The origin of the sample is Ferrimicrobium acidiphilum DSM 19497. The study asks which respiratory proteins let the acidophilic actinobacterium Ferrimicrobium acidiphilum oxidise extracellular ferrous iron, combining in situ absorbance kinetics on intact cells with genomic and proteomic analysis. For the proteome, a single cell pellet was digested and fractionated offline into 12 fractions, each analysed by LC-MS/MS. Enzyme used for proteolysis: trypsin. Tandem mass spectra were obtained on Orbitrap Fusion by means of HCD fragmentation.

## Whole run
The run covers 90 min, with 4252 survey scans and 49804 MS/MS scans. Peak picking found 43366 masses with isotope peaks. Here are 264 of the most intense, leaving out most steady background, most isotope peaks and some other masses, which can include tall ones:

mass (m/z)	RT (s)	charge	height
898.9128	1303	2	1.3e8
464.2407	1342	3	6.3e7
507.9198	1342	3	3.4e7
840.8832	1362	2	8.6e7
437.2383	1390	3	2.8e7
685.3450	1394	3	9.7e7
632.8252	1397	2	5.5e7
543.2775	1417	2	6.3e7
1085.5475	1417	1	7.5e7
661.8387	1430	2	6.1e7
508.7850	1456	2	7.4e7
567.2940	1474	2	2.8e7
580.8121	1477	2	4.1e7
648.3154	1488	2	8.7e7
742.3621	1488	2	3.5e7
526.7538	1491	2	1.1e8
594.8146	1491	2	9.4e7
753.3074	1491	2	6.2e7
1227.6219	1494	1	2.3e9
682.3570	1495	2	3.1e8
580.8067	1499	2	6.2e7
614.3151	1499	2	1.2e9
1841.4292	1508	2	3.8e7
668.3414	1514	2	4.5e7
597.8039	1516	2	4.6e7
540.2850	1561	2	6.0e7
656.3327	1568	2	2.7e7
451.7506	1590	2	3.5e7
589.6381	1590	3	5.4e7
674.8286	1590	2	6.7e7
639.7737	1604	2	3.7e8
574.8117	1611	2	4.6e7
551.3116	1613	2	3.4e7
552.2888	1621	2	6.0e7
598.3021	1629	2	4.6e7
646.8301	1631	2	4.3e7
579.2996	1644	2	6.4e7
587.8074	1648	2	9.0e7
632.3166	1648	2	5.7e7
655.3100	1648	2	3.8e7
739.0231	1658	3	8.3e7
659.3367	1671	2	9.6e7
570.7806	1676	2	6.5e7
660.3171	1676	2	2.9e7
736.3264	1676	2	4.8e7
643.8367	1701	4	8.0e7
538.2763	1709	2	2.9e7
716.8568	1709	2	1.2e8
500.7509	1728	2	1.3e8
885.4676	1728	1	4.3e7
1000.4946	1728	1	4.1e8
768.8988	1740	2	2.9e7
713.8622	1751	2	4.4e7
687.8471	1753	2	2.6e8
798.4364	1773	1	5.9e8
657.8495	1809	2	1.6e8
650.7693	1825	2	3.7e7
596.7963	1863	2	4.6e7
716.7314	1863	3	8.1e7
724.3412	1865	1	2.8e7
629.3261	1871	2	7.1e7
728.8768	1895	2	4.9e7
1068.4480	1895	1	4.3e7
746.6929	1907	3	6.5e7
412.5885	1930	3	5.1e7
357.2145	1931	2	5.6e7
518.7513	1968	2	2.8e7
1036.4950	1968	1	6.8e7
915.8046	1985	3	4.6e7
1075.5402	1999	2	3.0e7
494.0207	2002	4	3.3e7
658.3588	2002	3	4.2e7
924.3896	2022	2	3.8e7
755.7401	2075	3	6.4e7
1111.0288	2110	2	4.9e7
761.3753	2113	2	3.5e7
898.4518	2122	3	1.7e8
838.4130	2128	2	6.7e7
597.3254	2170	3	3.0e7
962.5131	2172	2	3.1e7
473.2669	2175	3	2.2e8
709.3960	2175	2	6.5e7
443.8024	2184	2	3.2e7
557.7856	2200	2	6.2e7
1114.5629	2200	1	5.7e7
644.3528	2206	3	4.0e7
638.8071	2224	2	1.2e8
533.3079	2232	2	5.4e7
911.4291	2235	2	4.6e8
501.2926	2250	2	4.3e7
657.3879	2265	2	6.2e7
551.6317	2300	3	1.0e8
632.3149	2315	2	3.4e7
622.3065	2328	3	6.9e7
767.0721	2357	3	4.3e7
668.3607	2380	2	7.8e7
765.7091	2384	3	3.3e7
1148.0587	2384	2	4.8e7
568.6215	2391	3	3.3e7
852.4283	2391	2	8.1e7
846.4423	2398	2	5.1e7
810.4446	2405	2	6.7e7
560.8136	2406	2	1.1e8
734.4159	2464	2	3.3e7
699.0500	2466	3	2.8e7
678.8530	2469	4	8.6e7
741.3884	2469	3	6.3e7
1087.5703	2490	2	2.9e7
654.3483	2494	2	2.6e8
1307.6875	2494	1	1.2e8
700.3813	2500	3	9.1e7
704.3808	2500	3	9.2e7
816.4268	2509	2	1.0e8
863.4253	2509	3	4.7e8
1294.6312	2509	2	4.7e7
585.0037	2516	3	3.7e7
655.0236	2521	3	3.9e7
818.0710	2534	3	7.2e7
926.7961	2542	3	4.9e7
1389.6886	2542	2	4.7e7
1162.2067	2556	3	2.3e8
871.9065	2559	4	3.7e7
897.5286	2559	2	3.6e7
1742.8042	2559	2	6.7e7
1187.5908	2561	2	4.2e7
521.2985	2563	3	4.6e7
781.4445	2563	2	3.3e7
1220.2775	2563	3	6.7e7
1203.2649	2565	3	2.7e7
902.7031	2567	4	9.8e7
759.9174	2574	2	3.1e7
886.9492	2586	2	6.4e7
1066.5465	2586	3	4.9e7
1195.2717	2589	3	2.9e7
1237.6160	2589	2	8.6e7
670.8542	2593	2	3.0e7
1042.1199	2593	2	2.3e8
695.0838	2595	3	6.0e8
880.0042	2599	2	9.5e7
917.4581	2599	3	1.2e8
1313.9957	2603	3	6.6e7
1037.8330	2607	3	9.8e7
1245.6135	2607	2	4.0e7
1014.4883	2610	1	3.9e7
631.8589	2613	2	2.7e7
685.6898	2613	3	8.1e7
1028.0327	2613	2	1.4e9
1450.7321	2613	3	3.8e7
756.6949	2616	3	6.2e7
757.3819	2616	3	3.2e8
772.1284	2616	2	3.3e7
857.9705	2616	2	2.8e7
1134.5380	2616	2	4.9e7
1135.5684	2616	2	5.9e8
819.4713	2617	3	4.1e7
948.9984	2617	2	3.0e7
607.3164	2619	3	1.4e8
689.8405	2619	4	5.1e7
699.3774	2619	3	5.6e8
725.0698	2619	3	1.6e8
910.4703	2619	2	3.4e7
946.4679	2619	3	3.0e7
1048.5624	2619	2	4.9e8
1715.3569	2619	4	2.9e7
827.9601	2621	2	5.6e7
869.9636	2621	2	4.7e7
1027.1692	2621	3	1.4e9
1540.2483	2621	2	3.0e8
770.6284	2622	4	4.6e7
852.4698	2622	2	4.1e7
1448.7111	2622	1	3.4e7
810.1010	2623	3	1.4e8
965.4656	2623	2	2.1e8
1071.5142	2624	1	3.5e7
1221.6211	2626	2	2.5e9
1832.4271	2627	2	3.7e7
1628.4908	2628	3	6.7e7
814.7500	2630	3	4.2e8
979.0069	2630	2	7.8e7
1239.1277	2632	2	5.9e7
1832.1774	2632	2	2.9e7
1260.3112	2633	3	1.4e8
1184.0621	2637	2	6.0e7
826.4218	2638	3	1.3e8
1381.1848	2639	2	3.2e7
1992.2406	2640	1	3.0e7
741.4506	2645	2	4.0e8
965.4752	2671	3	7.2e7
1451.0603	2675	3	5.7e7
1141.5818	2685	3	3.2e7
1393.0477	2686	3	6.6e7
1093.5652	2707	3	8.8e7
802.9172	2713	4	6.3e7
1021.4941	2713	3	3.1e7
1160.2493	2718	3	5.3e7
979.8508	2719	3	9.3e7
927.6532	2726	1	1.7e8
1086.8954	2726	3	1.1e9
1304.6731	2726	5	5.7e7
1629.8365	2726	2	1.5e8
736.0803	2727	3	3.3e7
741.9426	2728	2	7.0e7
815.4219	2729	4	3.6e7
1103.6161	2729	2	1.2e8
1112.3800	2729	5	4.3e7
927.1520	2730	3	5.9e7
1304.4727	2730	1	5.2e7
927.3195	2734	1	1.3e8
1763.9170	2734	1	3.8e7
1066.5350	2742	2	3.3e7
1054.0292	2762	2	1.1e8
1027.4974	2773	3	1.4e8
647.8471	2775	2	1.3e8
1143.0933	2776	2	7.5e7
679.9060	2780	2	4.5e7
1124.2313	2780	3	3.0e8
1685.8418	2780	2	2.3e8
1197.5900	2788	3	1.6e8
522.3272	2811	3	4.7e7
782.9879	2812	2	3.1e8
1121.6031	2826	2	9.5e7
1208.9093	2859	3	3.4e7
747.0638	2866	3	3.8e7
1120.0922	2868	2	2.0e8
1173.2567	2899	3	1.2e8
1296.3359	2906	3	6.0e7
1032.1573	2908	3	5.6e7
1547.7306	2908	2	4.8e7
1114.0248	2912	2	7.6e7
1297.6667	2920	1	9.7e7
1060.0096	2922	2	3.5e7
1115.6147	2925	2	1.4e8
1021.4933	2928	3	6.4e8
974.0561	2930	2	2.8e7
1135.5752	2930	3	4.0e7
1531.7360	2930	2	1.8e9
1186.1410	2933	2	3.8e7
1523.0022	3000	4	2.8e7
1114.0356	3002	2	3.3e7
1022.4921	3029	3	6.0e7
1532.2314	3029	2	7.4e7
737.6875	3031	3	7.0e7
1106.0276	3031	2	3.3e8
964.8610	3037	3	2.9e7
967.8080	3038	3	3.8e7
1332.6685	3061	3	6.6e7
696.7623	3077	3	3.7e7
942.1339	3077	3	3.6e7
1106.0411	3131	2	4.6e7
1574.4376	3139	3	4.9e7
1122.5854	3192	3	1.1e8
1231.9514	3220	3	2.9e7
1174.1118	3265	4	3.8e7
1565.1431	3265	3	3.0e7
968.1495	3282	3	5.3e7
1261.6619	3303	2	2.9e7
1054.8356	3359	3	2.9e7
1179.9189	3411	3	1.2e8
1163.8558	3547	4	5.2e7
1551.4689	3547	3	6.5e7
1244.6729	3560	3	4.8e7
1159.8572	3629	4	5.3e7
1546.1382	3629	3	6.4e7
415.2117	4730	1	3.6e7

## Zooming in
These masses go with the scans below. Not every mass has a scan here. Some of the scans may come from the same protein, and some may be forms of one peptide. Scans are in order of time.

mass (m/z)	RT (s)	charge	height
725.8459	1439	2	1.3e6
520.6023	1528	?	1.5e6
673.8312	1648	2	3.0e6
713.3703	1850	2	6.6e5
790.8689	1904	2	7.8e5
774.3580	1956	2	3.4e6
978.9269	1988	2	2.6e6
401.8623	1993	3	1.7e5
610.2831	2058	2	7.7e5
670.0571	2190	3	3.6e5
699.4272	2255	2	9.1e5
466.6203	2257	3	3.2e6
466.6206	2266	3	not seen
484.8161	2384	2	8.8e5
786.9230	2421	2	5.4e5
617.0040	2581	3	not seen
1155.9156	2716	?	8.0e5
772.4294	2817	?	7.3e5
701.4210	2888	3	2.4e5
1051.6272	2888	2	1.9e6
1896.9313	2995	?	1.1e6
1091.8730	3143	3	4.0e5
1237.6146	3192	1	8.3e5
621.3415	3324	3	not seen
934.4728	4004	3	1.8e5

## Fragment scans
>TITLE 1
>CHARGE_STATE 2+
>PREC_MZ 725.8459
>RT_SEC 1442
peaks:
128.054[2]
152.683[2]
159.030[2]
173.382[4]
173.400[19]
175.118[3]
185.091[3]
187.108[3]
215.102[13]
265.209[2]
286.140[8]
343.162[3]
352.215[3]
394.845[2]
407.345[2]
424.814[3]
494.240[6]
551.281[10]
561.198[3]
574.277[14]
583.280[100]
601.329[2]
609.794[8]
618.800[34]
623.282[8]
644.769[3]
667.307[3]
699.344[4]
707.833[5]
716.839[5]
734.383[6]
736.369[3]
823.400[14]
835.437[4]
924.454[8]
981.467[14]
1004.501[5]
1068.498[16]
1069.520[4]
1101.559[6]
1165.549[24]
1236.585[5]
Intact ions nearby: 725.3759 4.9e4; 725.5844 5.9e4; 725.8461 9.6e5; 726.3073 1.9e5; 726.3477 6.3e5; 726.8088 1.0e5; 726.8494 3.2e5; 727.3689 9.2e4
Sequences that fit:
  VDAPSGTSLETAM(ox)R, 0.99
Ions assigned: y1 (175.118), y4 (494.240), y5 (623.282), y6 (736.369), y7 (823.400), y8 (924.454), y9 (981.467), y10 (1068.498), y11 (1165.549), y11(2+) (583.280), y12 (1236.585), y12(2+) (618.800), b2 (215.102), b3 (286.140), y10-CH4SO (1004.501), y11-CH4SO (1101.559), y11-CH4SO(2+) (551.281), y11-H2O(2+) (574.277), y12-H2O(2+) (609.794), y13-H2O(2+) (667.307), a2 (187.108), p-H2O(2+) (716.839), internal PS (185.091), internal PSGT (343.162)

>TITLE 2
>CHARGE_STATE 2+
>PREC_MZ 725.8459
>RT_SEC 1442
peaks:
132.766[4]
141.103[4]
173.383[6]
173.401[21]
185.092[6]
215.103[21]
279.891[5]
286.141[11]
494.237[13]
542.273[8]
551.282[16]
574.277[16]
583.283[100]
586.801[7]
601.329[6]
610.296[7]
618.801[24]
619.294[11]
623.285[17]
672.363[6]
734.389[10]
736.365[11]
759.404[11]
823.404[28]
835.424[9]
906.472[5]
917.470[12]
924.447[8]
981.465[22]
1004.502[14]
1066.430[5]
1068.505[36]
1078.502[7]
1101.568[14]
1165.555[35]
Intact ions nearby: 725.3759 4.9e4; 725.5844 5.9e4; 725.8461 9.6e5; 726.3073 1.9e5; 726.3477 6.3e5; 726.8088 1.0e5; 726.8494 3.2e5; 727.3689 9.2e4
The same precursor as scan 1 and at about the same time. The peaks in common include scan 1's y6, y7, y8, y9, y10, y11, y11(2+) and y12(2+).
Sequences that fit:
  VDAPSGTSLETAM(ox)R, 0.99
Ions assigned: y4 (494.237), y5 (623.285), y6 (736.365), y7 (823.404), y8 (924.447), y9 (981.465), y10 (1068.505), y11 (1165.555), y11(2+) (583.283), y12(2+) (618.801), b2 (215.103), b3 (286.141), y7-CH4SO (759.404), y9-CH4SO (917.470), y10-CH4SO (1004.502), y11-CH4SO(2+) (551.282), y11-H2O(2+) (574.277), y12-CH4SO(2+) (586.801), internal PS (185.092)

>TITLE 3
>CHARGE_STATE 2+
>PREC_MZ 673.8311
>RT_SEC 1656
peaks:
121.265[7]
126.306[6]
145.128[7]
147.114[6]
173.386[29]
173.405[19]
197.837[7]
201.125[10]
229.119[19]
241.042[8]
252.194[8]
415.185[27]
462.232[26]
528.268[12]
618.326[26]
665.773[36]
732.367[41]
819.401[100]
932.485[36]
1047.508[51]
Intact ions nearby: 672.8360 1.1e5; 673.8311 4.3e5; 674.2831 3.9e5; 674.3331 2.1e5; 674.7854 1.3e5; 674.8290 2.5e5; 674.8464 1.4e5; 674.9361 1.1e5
Sequences that fit:
  ADLDLSNGVASER, 0.99
Ions assigned: y4 (462.232), y6 (618.326), y7 (732.367), y8 (819.401), y9 (932.485), y10 (1047.508), b4 (415.185), b5 (528.268), internal LS (201.125), internal DL (229.119)

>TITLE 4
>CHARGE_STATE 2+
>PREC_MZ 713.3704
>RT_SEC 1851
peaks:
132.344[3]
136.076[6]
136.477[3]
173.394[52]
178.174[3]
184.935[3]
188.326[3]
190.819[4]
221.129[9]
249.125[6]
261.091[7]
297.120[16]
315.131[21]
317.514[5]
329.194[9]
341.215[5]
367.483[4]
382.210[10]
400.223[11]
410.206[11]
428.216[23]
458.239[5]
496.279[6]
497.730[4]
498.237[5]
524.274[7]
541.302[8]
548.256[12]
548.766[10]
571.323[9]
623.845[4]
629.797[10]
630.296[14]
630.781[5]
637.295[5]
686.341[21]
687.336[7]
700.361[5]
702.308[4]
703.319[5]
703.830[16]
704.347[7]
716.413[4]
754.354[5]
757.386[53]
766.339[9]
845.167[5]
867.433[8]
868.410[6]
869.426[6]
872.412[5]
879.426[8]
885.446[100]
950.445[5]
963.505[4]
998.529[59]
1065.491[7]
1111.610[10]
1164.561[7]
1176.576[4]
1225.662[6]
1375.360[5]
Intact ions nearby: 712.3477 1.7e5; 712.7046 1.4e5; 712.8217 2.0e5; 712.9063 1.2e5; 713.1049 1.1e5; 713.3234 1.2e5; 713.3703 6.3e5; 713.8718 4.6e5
Sequences that fit:
  EANLIQGEIEGPR, 0.99
Ions assigned: y3 (329.194), y4 (458.239), y5 (571.323), y6 (700.361), y7 (757.386), y8 (885.446), y9 (998.529), y10 (1111.610), y11 (1225.662), b3 (315.131), b4 (428.216), b5 (541.302), y8-H2O (867.433), y8-NH3 (868.410), b3-H2O (297.120), b4-H2O (410.206), b5-NH3 (524.274), a4 (400.223)

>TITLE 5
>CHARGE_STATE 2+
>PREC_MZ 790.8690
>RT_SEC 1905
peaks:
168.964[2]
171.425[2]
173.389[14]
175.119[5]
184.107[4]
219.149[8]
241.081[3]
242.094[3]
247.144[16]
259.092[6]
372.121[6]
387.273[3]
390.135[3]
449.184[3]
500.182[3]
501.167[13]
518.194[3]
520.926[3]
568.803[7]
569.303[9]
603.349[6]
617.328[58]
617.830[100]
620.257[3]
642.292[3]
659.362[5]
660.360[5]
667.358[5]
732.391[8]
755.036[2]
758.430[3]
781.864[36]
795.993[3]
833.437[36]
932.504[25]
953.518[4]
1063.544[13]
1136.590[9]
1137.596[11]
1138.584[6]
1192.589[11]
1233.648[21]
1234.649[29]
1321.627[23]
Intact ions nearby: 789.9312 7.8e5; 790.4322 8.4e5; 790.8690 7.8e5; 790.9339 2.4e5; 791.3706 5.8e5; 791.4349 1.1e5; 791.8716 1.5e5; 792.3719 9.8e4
Sequences that fit:
  QMEEMVTESEIVR, 0.99
Ions assigned: y1 (175.119), y3 (387.273), y5 (603.349), y6 (732.391), y7 (833.437), y8 (932.504), y9 (1063.544), y10 (1192.589), y11 (1321.627), b4 (518.194), b2-H2O (242.094), b3-NH3 (372.121), b4-H2O (500.182), b4-NH3 (501.167), p-H2O(2+) (781.864), internal MEE (390.135)

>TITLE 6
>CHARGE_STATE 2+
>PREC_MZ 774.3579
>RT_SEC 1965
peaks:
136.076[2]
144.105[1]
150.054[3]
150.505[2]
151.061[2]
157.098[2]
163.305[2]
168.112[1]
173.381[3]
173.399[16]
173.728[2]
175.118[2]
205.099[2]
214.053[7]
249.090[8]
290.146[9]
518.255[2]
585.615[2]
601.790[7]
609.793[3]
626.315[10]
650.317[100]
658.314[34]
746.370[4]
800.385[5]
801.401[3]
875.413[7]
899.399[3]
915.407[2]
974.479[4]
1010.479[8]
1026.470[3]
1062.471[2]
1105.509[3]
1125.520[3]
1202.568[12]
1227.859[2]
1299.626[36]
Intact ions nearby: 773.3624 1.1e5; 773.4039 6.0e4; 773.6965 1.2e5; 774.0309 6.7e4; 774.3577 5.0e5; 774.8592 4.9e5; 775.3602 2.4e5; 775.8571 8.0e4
Sequences that fit:
  TM(ox)PPMVEVELDDR, 0.99
Ions assigned: y1 (175.118), y2 (290.146), y4 (518.255), y6 (746.370), y7 (875.413), y8 (974.479), y9 (1105.509), y10 (1202.568), y10(2+) (601.790), y11 (1299.626), y11(2+) (650.317), b2 (249.090), b10-H2O (1125.520)

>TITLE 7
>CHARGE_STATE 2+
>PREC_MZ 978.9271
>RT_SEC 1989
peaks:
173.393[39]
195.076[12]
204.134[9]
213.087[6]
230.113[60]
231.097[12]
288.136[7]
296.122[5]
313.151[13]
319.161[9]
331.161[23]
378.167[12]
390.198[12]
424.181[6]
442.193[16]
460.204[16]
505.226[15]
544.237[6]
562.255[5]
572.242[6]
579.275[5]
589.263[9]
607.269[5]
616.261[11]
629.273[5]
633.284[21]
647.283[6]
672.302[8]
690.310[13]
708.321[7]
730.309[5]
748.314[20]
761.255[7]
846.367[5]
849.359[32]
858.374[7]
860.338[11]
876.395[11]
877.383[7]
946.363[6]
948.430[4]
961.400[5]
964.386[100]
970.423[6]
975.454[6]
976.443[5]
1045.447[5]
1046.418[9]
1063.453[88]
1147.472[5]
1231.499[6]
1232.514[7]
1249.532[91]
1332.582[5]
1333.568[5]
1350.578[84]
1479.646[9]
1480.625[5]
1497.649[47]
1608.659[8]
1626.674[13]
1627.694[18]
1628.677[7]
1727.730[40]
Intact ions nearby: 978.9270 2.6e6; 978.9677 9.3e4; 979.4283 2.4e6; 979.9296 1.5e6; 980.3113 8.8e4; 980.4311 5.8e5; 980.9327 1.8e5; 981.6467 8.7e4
Sequences that fit:
  TQTEFTWVDTDQDADGK, 0.99
Ions assigned: y2 (204.134), y3 (319.161), y4 (390.198), y5 (505.226), y6 (633.284), y7 (748.314), y8 (849.359), y9 (964.386), y10 (1063.453), y11 (1249.532), y12 (1350.578), y13 (1497.649), y15 (1727.730), b2 (230.113), b3 (331.161), b4 (460.204), b5 (607.269), b6 (708.321), y6-NH3 (616.261), y10-H2O (1045.447), y10-NH3 (1046.418), y11-NH3 (1232.514), y12-H2O (1332.582), y13-H2O (1479.646), y13-NH3 (1480.625), b2-NH3 (213.087), b3-H2O (313.151), b4-H2O (442.193), b5-H2O (589.263), b6-H2O (690.310), b7-H2O (876.395), b8-H2O (975.454), b8-NH3 (976.443), a5 (579.275), internal TE (231.097), internal TW (288.136), internal TEF (378.167)

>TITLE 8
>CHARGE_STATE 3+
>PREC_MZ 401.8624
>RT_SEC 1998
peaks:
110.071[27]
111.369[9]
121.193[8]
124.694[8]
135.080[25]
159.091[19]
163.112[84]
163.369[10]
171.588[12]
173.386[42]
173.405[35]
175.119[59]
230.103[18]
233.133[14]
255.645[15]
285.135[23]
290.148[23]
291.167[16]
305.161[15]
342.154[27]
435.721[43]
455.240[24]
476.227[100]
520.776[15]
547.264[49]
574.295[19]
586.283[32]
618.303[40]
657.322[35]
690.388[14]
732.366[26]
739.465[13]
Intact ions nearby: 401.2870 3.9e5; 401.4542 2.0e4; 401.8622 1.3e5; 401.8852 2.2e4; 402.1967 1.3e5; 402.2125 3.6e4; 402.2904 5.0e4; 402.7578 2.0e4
Sequences that fit:
  FHGLMAAWDR, 0.99
Ions assigned: y1 (175.119), y2 (290.148), y3 (476.227), y4 (547.264), y5 (618.303), b2 (285.135), b3 (342.154), b4 (455.240), b5 (586.283), b6 (657.322), y3-NH3(2+) (230.103), imm H (110.071), imm W (159.091)

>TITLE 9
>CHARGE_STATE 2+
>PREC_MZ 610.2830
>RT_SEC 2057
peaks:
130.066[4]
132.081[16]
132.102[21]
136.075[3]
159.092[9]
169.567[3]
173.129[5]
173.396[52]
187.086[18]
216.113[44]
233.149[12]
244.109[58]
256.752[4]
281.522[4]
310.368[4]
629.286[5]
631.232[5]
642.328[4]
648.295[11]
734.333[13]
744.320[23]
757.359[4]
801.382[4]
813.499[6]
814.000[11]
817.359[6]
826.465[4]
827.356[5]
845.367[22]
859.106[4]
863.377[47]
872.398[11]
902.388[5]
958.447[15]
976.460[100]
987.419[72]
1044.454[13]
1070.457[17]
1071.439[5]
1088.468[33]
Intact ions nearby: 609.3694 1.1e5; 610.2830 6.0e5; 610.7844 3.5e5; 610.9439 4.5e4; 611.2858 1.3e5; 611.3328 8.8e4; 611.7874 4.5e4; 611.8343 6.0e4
Sequences that fit:
  GWLERDDDTL, 0.99
Ions assigned: y1 (132.102), y2 (233.149), y6 (734.333), y7 (863.377), y8 (976.460), b2 (244.109), b6 (757.359), b7 (872.398), b8 (987.419), b9 (1088.468), y7-H2O (845.367), y8-H2O (958.447), b9-H2O (1070.457), b9-NH3 (1071.439), a2 (216.113), imm W (159.092)

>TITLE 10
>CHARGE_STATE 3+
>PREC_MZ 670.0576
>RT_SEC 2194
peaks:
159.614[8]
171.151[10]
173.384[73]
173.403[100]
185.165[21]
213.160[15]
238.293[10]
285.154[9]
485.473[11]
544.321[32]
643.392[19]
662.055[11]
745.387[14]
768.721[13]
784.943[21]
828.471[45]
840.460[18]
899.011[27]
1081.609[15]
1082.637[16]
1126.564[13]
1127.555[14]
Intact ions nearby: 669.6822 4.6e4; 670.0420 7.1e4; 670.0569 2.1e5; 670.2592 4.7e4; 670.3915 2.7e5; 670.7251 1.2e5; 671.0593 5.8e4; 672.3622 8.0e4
Sequences that fit:
  LVVQGVDKELVGQVAANIR, 0.90
Ions assigned: y5 (544.321), y6 (643.392), y8 (828.471), y15(2+) (784.943), b2 (213.160), y16-NH3(2+) (840.460), a2 (185.165), internal VQG (285.154)

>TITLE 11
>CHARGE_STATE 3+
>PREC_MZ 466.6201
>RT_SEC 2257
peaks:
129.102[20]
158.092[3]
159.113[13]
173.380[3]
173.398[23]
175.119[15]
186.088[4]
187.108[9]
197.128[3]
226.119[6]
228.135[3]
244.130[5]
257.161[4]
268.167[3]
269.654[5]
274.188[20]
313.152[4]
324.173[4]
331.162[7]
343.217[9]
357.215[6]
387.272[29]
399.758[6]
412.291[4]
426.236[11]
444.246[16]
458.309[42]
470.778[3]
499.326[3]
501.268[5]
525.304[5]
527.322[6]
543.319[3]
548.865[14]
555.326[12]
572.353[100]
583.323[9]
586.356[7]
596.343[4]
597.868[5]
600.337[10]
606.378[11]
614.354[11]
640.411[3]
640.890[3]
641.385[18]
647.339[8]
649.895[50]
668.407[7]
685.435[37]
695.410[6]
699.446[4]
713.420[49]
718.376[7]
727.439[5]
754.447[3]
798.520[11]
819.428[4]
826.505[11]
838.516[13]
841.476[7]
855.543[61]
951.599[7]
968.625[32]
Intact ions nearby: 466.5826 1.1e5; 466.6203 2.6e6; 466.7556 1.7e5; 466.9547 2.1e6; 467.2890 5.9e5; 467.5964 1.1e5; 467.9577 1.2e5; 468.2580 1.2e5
Sequences that fit:
  VSDKLGLLNALVR, 0.99
Ions assigned: y1 (175.119), y2 (274.188), y3 (387.272), y4 (458.309), y5 (572.353), y6 (685.435), y7 (798.520), y8 (855.543), y9 (968.625), y10(2+) (548.865), y11(2+) (606.378), y12(2+) (649.895), b2 (187.108), b5 (543.319), b6 (600.337), b7 (713.420), b7(2+) (357.215), b8 (826.505), b9(2+) (470.778), y1-NH3 (158.092), y2-NH3 (257.161), y5-NH3 (555.326), y6-NH3 (668.407), y8-NH3 (838.516), y9-NH3 (951.599), y11-NH3(2+) (597.868), y12-H2O(2+) (640.890), y12-NH3(2+) (641.385), b5-H2O (525.304), b7-H2O (695.410), a2 (159.113), internal NA (186.088), internal LN (228.135), internal DK (244.130), internal SDK-H2O (313.152), internal SDK (331.162), internal KLGL (412.291), internal SDKL (444.246)

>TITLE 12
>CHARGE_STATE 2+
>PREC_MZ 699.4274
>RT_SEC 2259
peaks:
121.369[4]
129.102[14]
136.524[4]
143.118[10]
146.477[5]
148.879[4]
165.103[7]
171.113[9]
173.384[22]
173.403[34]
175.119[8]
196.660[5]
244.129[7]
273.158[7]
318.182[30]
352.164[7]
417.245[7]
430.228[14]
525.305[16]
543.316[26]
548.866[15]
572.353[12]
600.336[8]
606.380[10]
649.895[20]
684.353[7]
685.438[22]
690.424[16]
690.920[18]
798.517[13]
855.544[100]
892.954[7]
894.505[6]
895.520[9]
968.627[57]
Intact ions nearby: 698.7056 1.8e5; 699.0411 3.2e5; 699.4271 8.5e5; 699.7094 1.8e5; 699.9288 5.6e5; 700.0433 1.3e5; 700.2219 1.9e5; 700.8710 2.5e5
Same neutral mass as scan 11, at another charge and at about the same time. Shared peaks include that scan's y5, y6, y7, y8, y9, y10(2+), y11(2+) and y12(2+).
Sequences that fit:
  VSDKLGLLNALVR, 0.99
Ions assigned: y1 (175.119), y5 (572.353), y6 (685.438), y7 (798.517), y8 (855.544), y9 (968.627), y10(2+) (548.866), y11(2+) (606.380), y12(2+) (649.895), b4 (430.228), b5 (543.316), b6 (600.336), b5-H2O (525.305), p-H2O(2+) (690.424), p-NH3(2+) (690.920), internal LG-CO (143.118), internal LG (171.113), internal DK (244.129)

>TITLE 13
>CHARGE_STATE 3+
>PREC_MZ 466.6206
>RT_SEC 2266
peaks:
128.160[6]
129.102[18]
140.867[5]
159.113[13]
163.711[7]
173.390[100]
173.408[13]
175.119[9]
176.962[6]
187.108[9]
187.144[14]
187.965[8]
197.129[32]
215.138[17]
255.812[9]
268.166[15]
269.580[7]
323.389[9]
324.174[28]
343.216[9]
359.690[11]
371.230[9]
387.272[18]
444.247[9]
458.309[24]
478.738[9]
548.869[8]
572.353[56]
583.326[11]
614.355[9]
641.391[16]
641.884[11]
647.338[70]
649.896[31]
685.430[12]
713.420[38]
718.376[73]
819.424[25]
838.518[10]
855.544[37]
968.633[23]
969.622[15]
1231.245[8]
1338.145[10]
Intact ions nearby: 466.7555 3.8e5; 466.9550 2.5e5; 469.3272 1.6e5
The same neutral mass as scan 12, at another charge and at about the same time. Recurring here: that scan's y1, y5, y6, y8, y9, y10(2+) and y12(2+).
Sequences that fit:
  VSDKLGLLNALVR, 0.99
Ions assigned: y1 (175.119), y3 (387.272), y4 (458.309), y5 (572.353), y6 (685.430), y6(2+) (343.216), y8 (855.544), y9 (968.633), y10(2+) (548.869), y12(2+) (649.896), b2 (187.108), b7 (713.420), y8-NH3 (838.518), y12-NH3(2+) (641.391), a2 (159.113), internal SDKL (444.247)

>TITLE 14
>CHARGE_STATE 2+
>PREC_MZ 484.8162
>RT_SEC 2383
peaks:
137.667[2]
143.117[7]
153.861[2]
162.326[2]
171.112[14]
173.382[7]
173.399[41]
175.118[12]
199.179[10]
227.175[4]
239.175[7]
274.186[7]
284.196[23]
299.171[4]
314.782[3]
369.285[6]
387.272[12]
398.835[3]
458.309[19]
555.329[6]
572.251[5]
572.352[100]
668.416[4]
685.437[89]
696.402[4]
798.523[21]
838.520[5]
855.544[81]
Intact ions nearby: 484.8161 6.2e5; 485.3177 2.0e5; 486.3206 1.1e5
Compared with scan 11, the neutral mass is about 429.22 Da lighter. Shared peaks include that scan's y1, y2, y3, y4, y5, y6, y7 and y8. Shifted by that mass: that scan's b6 to 171.112 (b2 here), b7 to 284.196 (b3 here).
Sequences that fit:
  LGLLNALVR, 0.99
Ions assigned: y1 (175.118), y2 (274.186), y3 (387.272), y4 (458.309), y5 (572.352), y6 (685.437), y7 (798.523), y8 (855.544), b2 (171.112), b3 (284.196), y5-NH3 (555.329), y6-NH3 (668.416), y8-NH3 (838.520), a2 (143.117), internal LL-CO (199.179), internal LL (227.175), internal LNA (299.171)

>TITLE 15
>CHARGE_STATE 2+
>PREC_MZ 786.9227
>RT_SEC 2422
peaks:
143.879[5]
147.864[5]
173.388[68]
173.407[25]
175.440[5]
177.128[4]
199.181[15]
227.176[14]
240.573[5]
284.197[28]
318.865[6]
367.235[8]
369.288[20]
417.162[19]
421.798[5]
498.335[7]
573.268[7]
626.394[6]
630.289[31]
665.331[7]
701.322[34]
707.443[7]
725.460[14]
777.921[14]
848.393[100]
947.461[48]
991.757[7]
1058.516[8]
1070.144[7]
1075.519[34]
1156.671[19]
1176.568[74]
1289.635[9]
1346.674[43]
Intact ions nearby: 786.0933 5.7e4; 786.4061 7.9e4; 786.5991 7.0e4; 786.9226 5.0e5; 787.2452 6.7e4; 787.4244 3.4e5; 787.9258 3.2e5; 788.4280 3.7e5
Sequences that fit:
  LLGLTQVFAGRPEGD, 0.99
Ions assigned: y4 (417.162), y5 (573.268), y6 (630.289), y7 (701.322), y8 (848.393), y9 (947.461), y10 (1075.519), y11 (1176.568), y12 (1289.635), y13 (1346.674), b2 (227.176), b3 (284.197), b5 (498.335), b6 (626.394), b7 (725.460), b11 (1156.671), y13-NH3(2+) (665.331), b7-H2O (707.443), a2 (199.181), p-H2O(2+) (777.921)

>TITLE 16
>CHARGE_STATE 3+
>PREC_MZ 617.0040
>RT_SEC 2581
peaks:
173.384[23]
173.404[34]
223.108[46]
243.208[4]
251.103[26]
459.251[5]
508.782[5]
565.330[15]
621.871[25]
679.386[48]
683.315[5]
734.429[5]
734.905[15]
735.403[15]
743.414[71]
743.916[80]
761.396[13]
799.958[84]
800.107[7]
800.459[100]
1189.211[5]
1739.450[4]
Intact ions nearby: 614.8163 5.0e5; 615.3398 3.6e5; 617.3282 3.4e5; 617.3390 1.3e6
Sequences that fit:
  SYLQDLLVRPFQ(deam)GVGR, 0.85
Ions assigned: y7 (761.396), y8(2+) (459.251), y9(2+) (508.782), y10(2+) (565.330), y11(2+) (621.871), y12(2+) (679.386), y13(2+) (743.414), y14(2+) (799.958), b2 (251.103), y13-NH3(2+) (734.905), a2 (223.108), y13-NH3(2+) 13C (735.403), y13(2+) 13C (743.916), y14(2+) 13C (800.459)

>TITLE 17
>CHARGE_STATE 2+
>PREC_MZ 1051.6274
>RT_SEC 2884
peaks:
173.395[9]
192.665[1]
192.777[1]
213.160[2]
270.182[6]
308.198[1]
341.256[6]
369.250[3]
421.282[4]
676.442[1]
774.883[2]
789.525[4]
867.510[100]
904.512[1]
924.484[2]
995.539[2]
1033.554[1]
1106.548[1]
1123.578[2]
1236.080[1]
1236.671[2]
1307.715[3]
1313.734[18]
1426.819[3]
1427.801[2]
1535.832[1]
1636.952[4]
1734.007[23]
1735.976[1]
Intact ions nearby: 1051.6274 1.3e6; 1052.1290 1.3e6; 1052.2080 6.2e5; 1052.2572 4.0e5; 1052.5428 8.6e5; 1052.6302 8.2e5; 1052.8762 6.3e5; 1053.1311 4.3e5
Sequences that fit:
  IVGVPPLLPSAGGITLLEEVK, 0.90
Ions assigned: y13 (1313.734), y14 (1426.819), y16 (1636.952), y17 (1734.007), y17(2+) (867.510), b2 (213.160), b3 (270.182), b4 (369.250), b7 (676.442), b8 (789.525), a4 (341.256), internal PPL (308.198), internal PPLL (421.282)

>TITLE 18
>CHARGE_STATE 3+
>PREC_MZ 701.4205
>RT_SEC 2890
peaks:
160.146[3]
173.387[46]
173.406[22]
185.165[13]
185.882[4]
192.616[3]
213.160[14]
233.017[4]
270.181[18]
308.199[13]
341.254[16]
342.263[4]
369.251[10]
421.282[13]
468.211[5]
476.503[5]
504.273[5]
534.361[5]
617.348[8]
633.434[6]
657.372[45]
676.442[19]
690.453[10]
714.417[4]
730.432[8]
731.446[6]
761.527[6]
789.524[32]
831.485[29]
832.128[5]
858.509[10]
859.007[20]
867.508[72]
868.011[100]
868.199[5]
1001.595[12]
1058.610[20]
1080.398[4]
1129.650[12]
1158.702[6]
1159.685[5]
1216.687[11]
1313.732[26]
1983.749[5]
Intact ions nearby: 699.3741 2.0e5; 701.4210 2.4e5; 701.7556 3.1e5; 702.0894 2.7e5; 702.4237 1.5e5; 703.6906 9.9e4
The same neutral mass as scan 17, in a different charge state and at about the same time. The peaks in common include scan 17's b2, b3, b4, b7, b8, y13 and y17(2+).
Sequences that fit:
  IVGVPPLLPSAGGITLLEEVK, 0.99
Ions assigned: y4 (504.273), y5 (617.348), y6 (730.432), y7 (831.485), y9 (1001.595), y10 (1058.610), y11 (1129.650), y12 (1216.687), y13 (1313.732), y13(2+) (657.372), y17(2+) (867.508), b2 (213.160), b3 (270.181), b4 (369.251), b7 (676.442), b8 (789.524), b13 (1158.702), y17-H2O(2+) (858.509), y17-NH3(2+) (859.007), a2 (185.165), a4 (341.254), a8 (761.527), internal PPL (308.199), internal PPLL (421.282), y17(2+) 13C (868.011)

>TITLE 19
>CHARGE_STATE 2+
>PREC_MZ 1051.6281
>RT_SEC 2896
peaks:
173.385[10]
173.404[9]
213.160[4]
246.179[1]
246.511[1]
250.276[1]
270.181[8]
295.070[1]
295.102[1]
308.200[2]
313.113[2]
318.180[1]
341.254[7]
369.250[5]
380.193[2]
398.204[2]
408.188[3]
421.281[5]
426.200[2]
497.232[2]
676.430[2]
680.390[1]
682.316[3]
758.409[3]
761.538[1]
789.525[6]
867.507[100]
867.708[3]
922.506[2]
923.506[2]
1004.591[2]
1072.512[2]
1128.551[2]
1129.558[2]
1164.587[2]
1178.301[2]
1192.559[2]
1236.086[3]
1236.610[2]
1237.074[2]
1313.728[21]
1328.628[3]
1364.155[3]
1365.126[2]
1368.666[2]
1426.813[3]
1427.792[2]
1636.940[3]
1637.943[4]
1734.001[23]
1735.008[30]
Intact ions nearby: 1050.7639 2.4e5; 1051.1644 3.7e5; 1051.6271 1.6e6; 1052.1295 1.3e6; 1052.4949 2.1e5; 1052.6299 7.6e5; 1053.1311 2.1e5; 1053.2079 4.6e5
The same precursor as scan 17 and at about the same time. Shared peaks include scan 17's b4, b7, b8, y13, y14, y16, y17 and y17(2+).
Sequences that fit:
  IVGVPPLLPSAGGITLLEEVK, 0.90
Ions assigned: y2 (246.179), y13 (1313.728), y14 (1426.813), y16 (1636.940), y17 (1734.001), y17(2+) (867.507), b2 (213.160), b3 (270.181), b4 (369.250), b7 (676.430), b8 (789.525), a4 (341.254), internal PPLL (421.281), y16 13C (1637.943), y17 13C (1735.008)

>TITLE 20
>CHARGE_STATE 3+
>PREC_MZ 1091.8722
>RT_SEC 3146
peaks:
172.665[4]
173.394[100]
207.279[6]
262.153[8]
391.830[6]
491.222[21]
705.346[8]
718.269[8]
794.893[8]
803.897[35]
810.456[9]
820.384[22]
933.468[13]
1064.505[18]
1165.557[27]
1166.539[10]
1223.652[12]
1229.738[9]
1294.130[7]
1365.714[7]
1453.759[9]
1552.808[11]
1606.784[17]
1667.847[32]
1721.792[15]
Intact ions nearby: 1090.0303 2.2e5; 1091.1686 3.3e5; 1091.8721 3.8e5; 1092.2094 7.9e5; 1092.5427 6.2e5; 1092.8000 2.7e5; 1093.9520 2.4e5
Sequences that fit:
  WIGVGPSLWQVTEVDPGSSLTMLDTIGGDSR, 0.90
Ions assigned: y2 (262.153), y5 (491.222), y7 (705.346), y8 (820.384), y9 (933.468), y10 (1064.505), y11 (1165.557), y16 (1606.784), y16(2+) (803.897), y17 (1721.792), b8 (810.456), b11 (1223.652), b13 (1453.759), b14 (1552.808), b15 (1667.847), y16-H2O(2+) (794.893)

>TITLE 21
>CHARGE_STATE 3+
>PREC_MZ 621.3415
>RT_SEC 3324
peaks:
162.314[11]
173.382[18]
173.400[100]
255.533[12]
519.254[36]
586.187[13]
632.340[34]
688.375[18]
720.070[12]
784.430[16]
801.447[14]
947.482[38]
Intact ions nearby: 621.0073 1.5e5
Sequences that fit:
  LANFEIILSDLLDQTR isolated at M+1, 0.90
Ions assigned: y4 (519.254), y5 (632.340), y8 (947.482), b6 (688.375), b7 (801.447), b7-NH3 (784.430)

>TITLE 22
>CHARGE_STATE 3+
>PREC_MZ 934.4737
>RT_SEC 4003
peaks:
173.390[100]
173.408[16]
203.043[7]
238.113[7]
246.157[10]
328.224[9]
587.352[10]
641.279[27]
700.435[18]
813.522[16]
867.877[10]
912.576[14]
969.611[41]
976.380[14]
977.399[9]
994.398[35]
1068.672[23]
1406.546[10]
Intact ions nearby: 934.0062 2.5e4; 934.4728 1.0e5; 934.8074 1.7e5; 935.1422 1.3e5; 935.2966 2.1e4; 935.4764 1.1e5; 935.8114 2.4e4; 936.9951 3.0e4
Sequences that fit:
  QVFDEGC(cam)SAPEDALDVVGVLLEVLAR, 0.90
Ions assigned: y2 (246.157), y5 (587.352), y6 (700.435), y7 (813.522), y8 (912.576), y9 (969.611), y10 (1068.672), b9 (994.398), b13 (1406.546), b9-H2O (976.380), internal PEDALD (641.279)

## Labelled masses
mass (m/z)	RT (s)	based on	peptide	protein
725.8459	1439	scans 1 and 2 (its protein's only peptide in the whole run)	VDAPSGTSLETAM(ox)R	dapB (rests on one peptide)
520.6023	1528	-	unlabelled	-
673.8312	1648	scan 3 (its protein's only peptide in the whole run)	ADLDLSNGVASER	glpQ1 (rests on one peptide)
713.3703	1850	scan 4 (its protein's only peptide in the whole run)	EANLIQGEIEGPR	czrA1 (rests on one peptide)
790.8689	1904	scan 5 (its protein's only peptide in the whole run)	QMEEMVTESEIVR	F0F1 ATP synthase subunit B (A0A0D8FYF9) (rests on one peptide)
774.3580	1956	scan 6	TM(ox)PPMVEVELDDR	rplF
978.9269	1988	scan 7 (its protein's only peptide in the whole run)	TQTEFTWVDTDQDADGK	Putative glutaredoxin.1 (A0A0D8FYL2) (rests on one peptide)
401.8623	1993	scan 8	FHGLMAAWDR	Uncharacterized protein (A0A0D8FRH0)
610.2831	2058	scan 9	GWLERDDDTL	SEC-C motif protein (A0A0D8FU32)
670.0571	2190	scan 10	LVVQGVDKELVGQVAANIR	rplF
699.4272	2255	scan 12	VSDKLGLLNALVR	pgk
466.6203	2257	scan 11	VSDKLGLLNALVR	pgk
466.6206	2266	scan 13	VSDKLGLLNALVR	pgk
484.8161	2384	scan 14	LGLLNALVR	pgk
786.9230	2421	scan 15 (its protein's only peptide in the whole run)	LLGLTQVFAGRPEGD	SCP-2 sterol transfer family protein (A0A0D8FW49) (rests on one peptide)
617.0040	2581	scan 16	SYLQDLLVRPFQ(deam)GVGR	SEC-C motif protein (A0A0D8FU32)
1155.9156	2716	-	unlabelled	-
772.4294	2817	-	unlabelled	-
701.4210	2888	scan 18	IVGVPPLLPSAGGITLLEEVK	pgk
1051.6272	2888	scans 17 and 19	IVGVPPLLPSAGGITLLEEVK	pgk
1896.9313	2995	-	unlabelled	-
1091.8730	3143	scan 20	WIGVGPSLWQVTEVDPGSSLTMLDTIGGDSR	SEC-C motif protein (A0A0D8FU32)
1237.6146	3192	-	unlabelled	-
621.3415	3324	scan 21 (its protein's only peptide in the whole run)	LANFEIILSDLLDQTR isolated at M+1	F0F1 ATP synthase subunit B (A0A0D8FYF9) (rests on one peptide)
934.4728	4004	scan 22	QVFDEGC(cam)SAPEDALDVVGVLLEVLAR	SEC-C motif protein (A0A0D8FU32)

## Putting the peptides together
- Scans 5 and 21: 2 peptides of F0F1 ATP synthase subunit B (FEAC_08010, A0A0D8FYF9). These scans cover residues 86-98 and 130-145 of its 189 residues.
- Scans 6 and 10: 2 peptides of Large ribosomal subunit protein uL6 (rplF, A0A0D8FYR3). These scans cover residues 36-48 and 132-150 of its 179 residues.
- Scans 9, 16, 20 and 22: 4 peptides of SEC-C motif protein (FEAC_18260, A0A0D8FU32). These scans cover residues 187-212, 411-426, 530-560 and 687-696 of its 837 residues.
- Scans 11, 12, 13, 14, 17, 18 and 19: 3 peptides of Phosphoglycerate kinase (pgk, A0A0D8FUS2). These scans cover residues 140-160 and 182-194 of its 380 residues.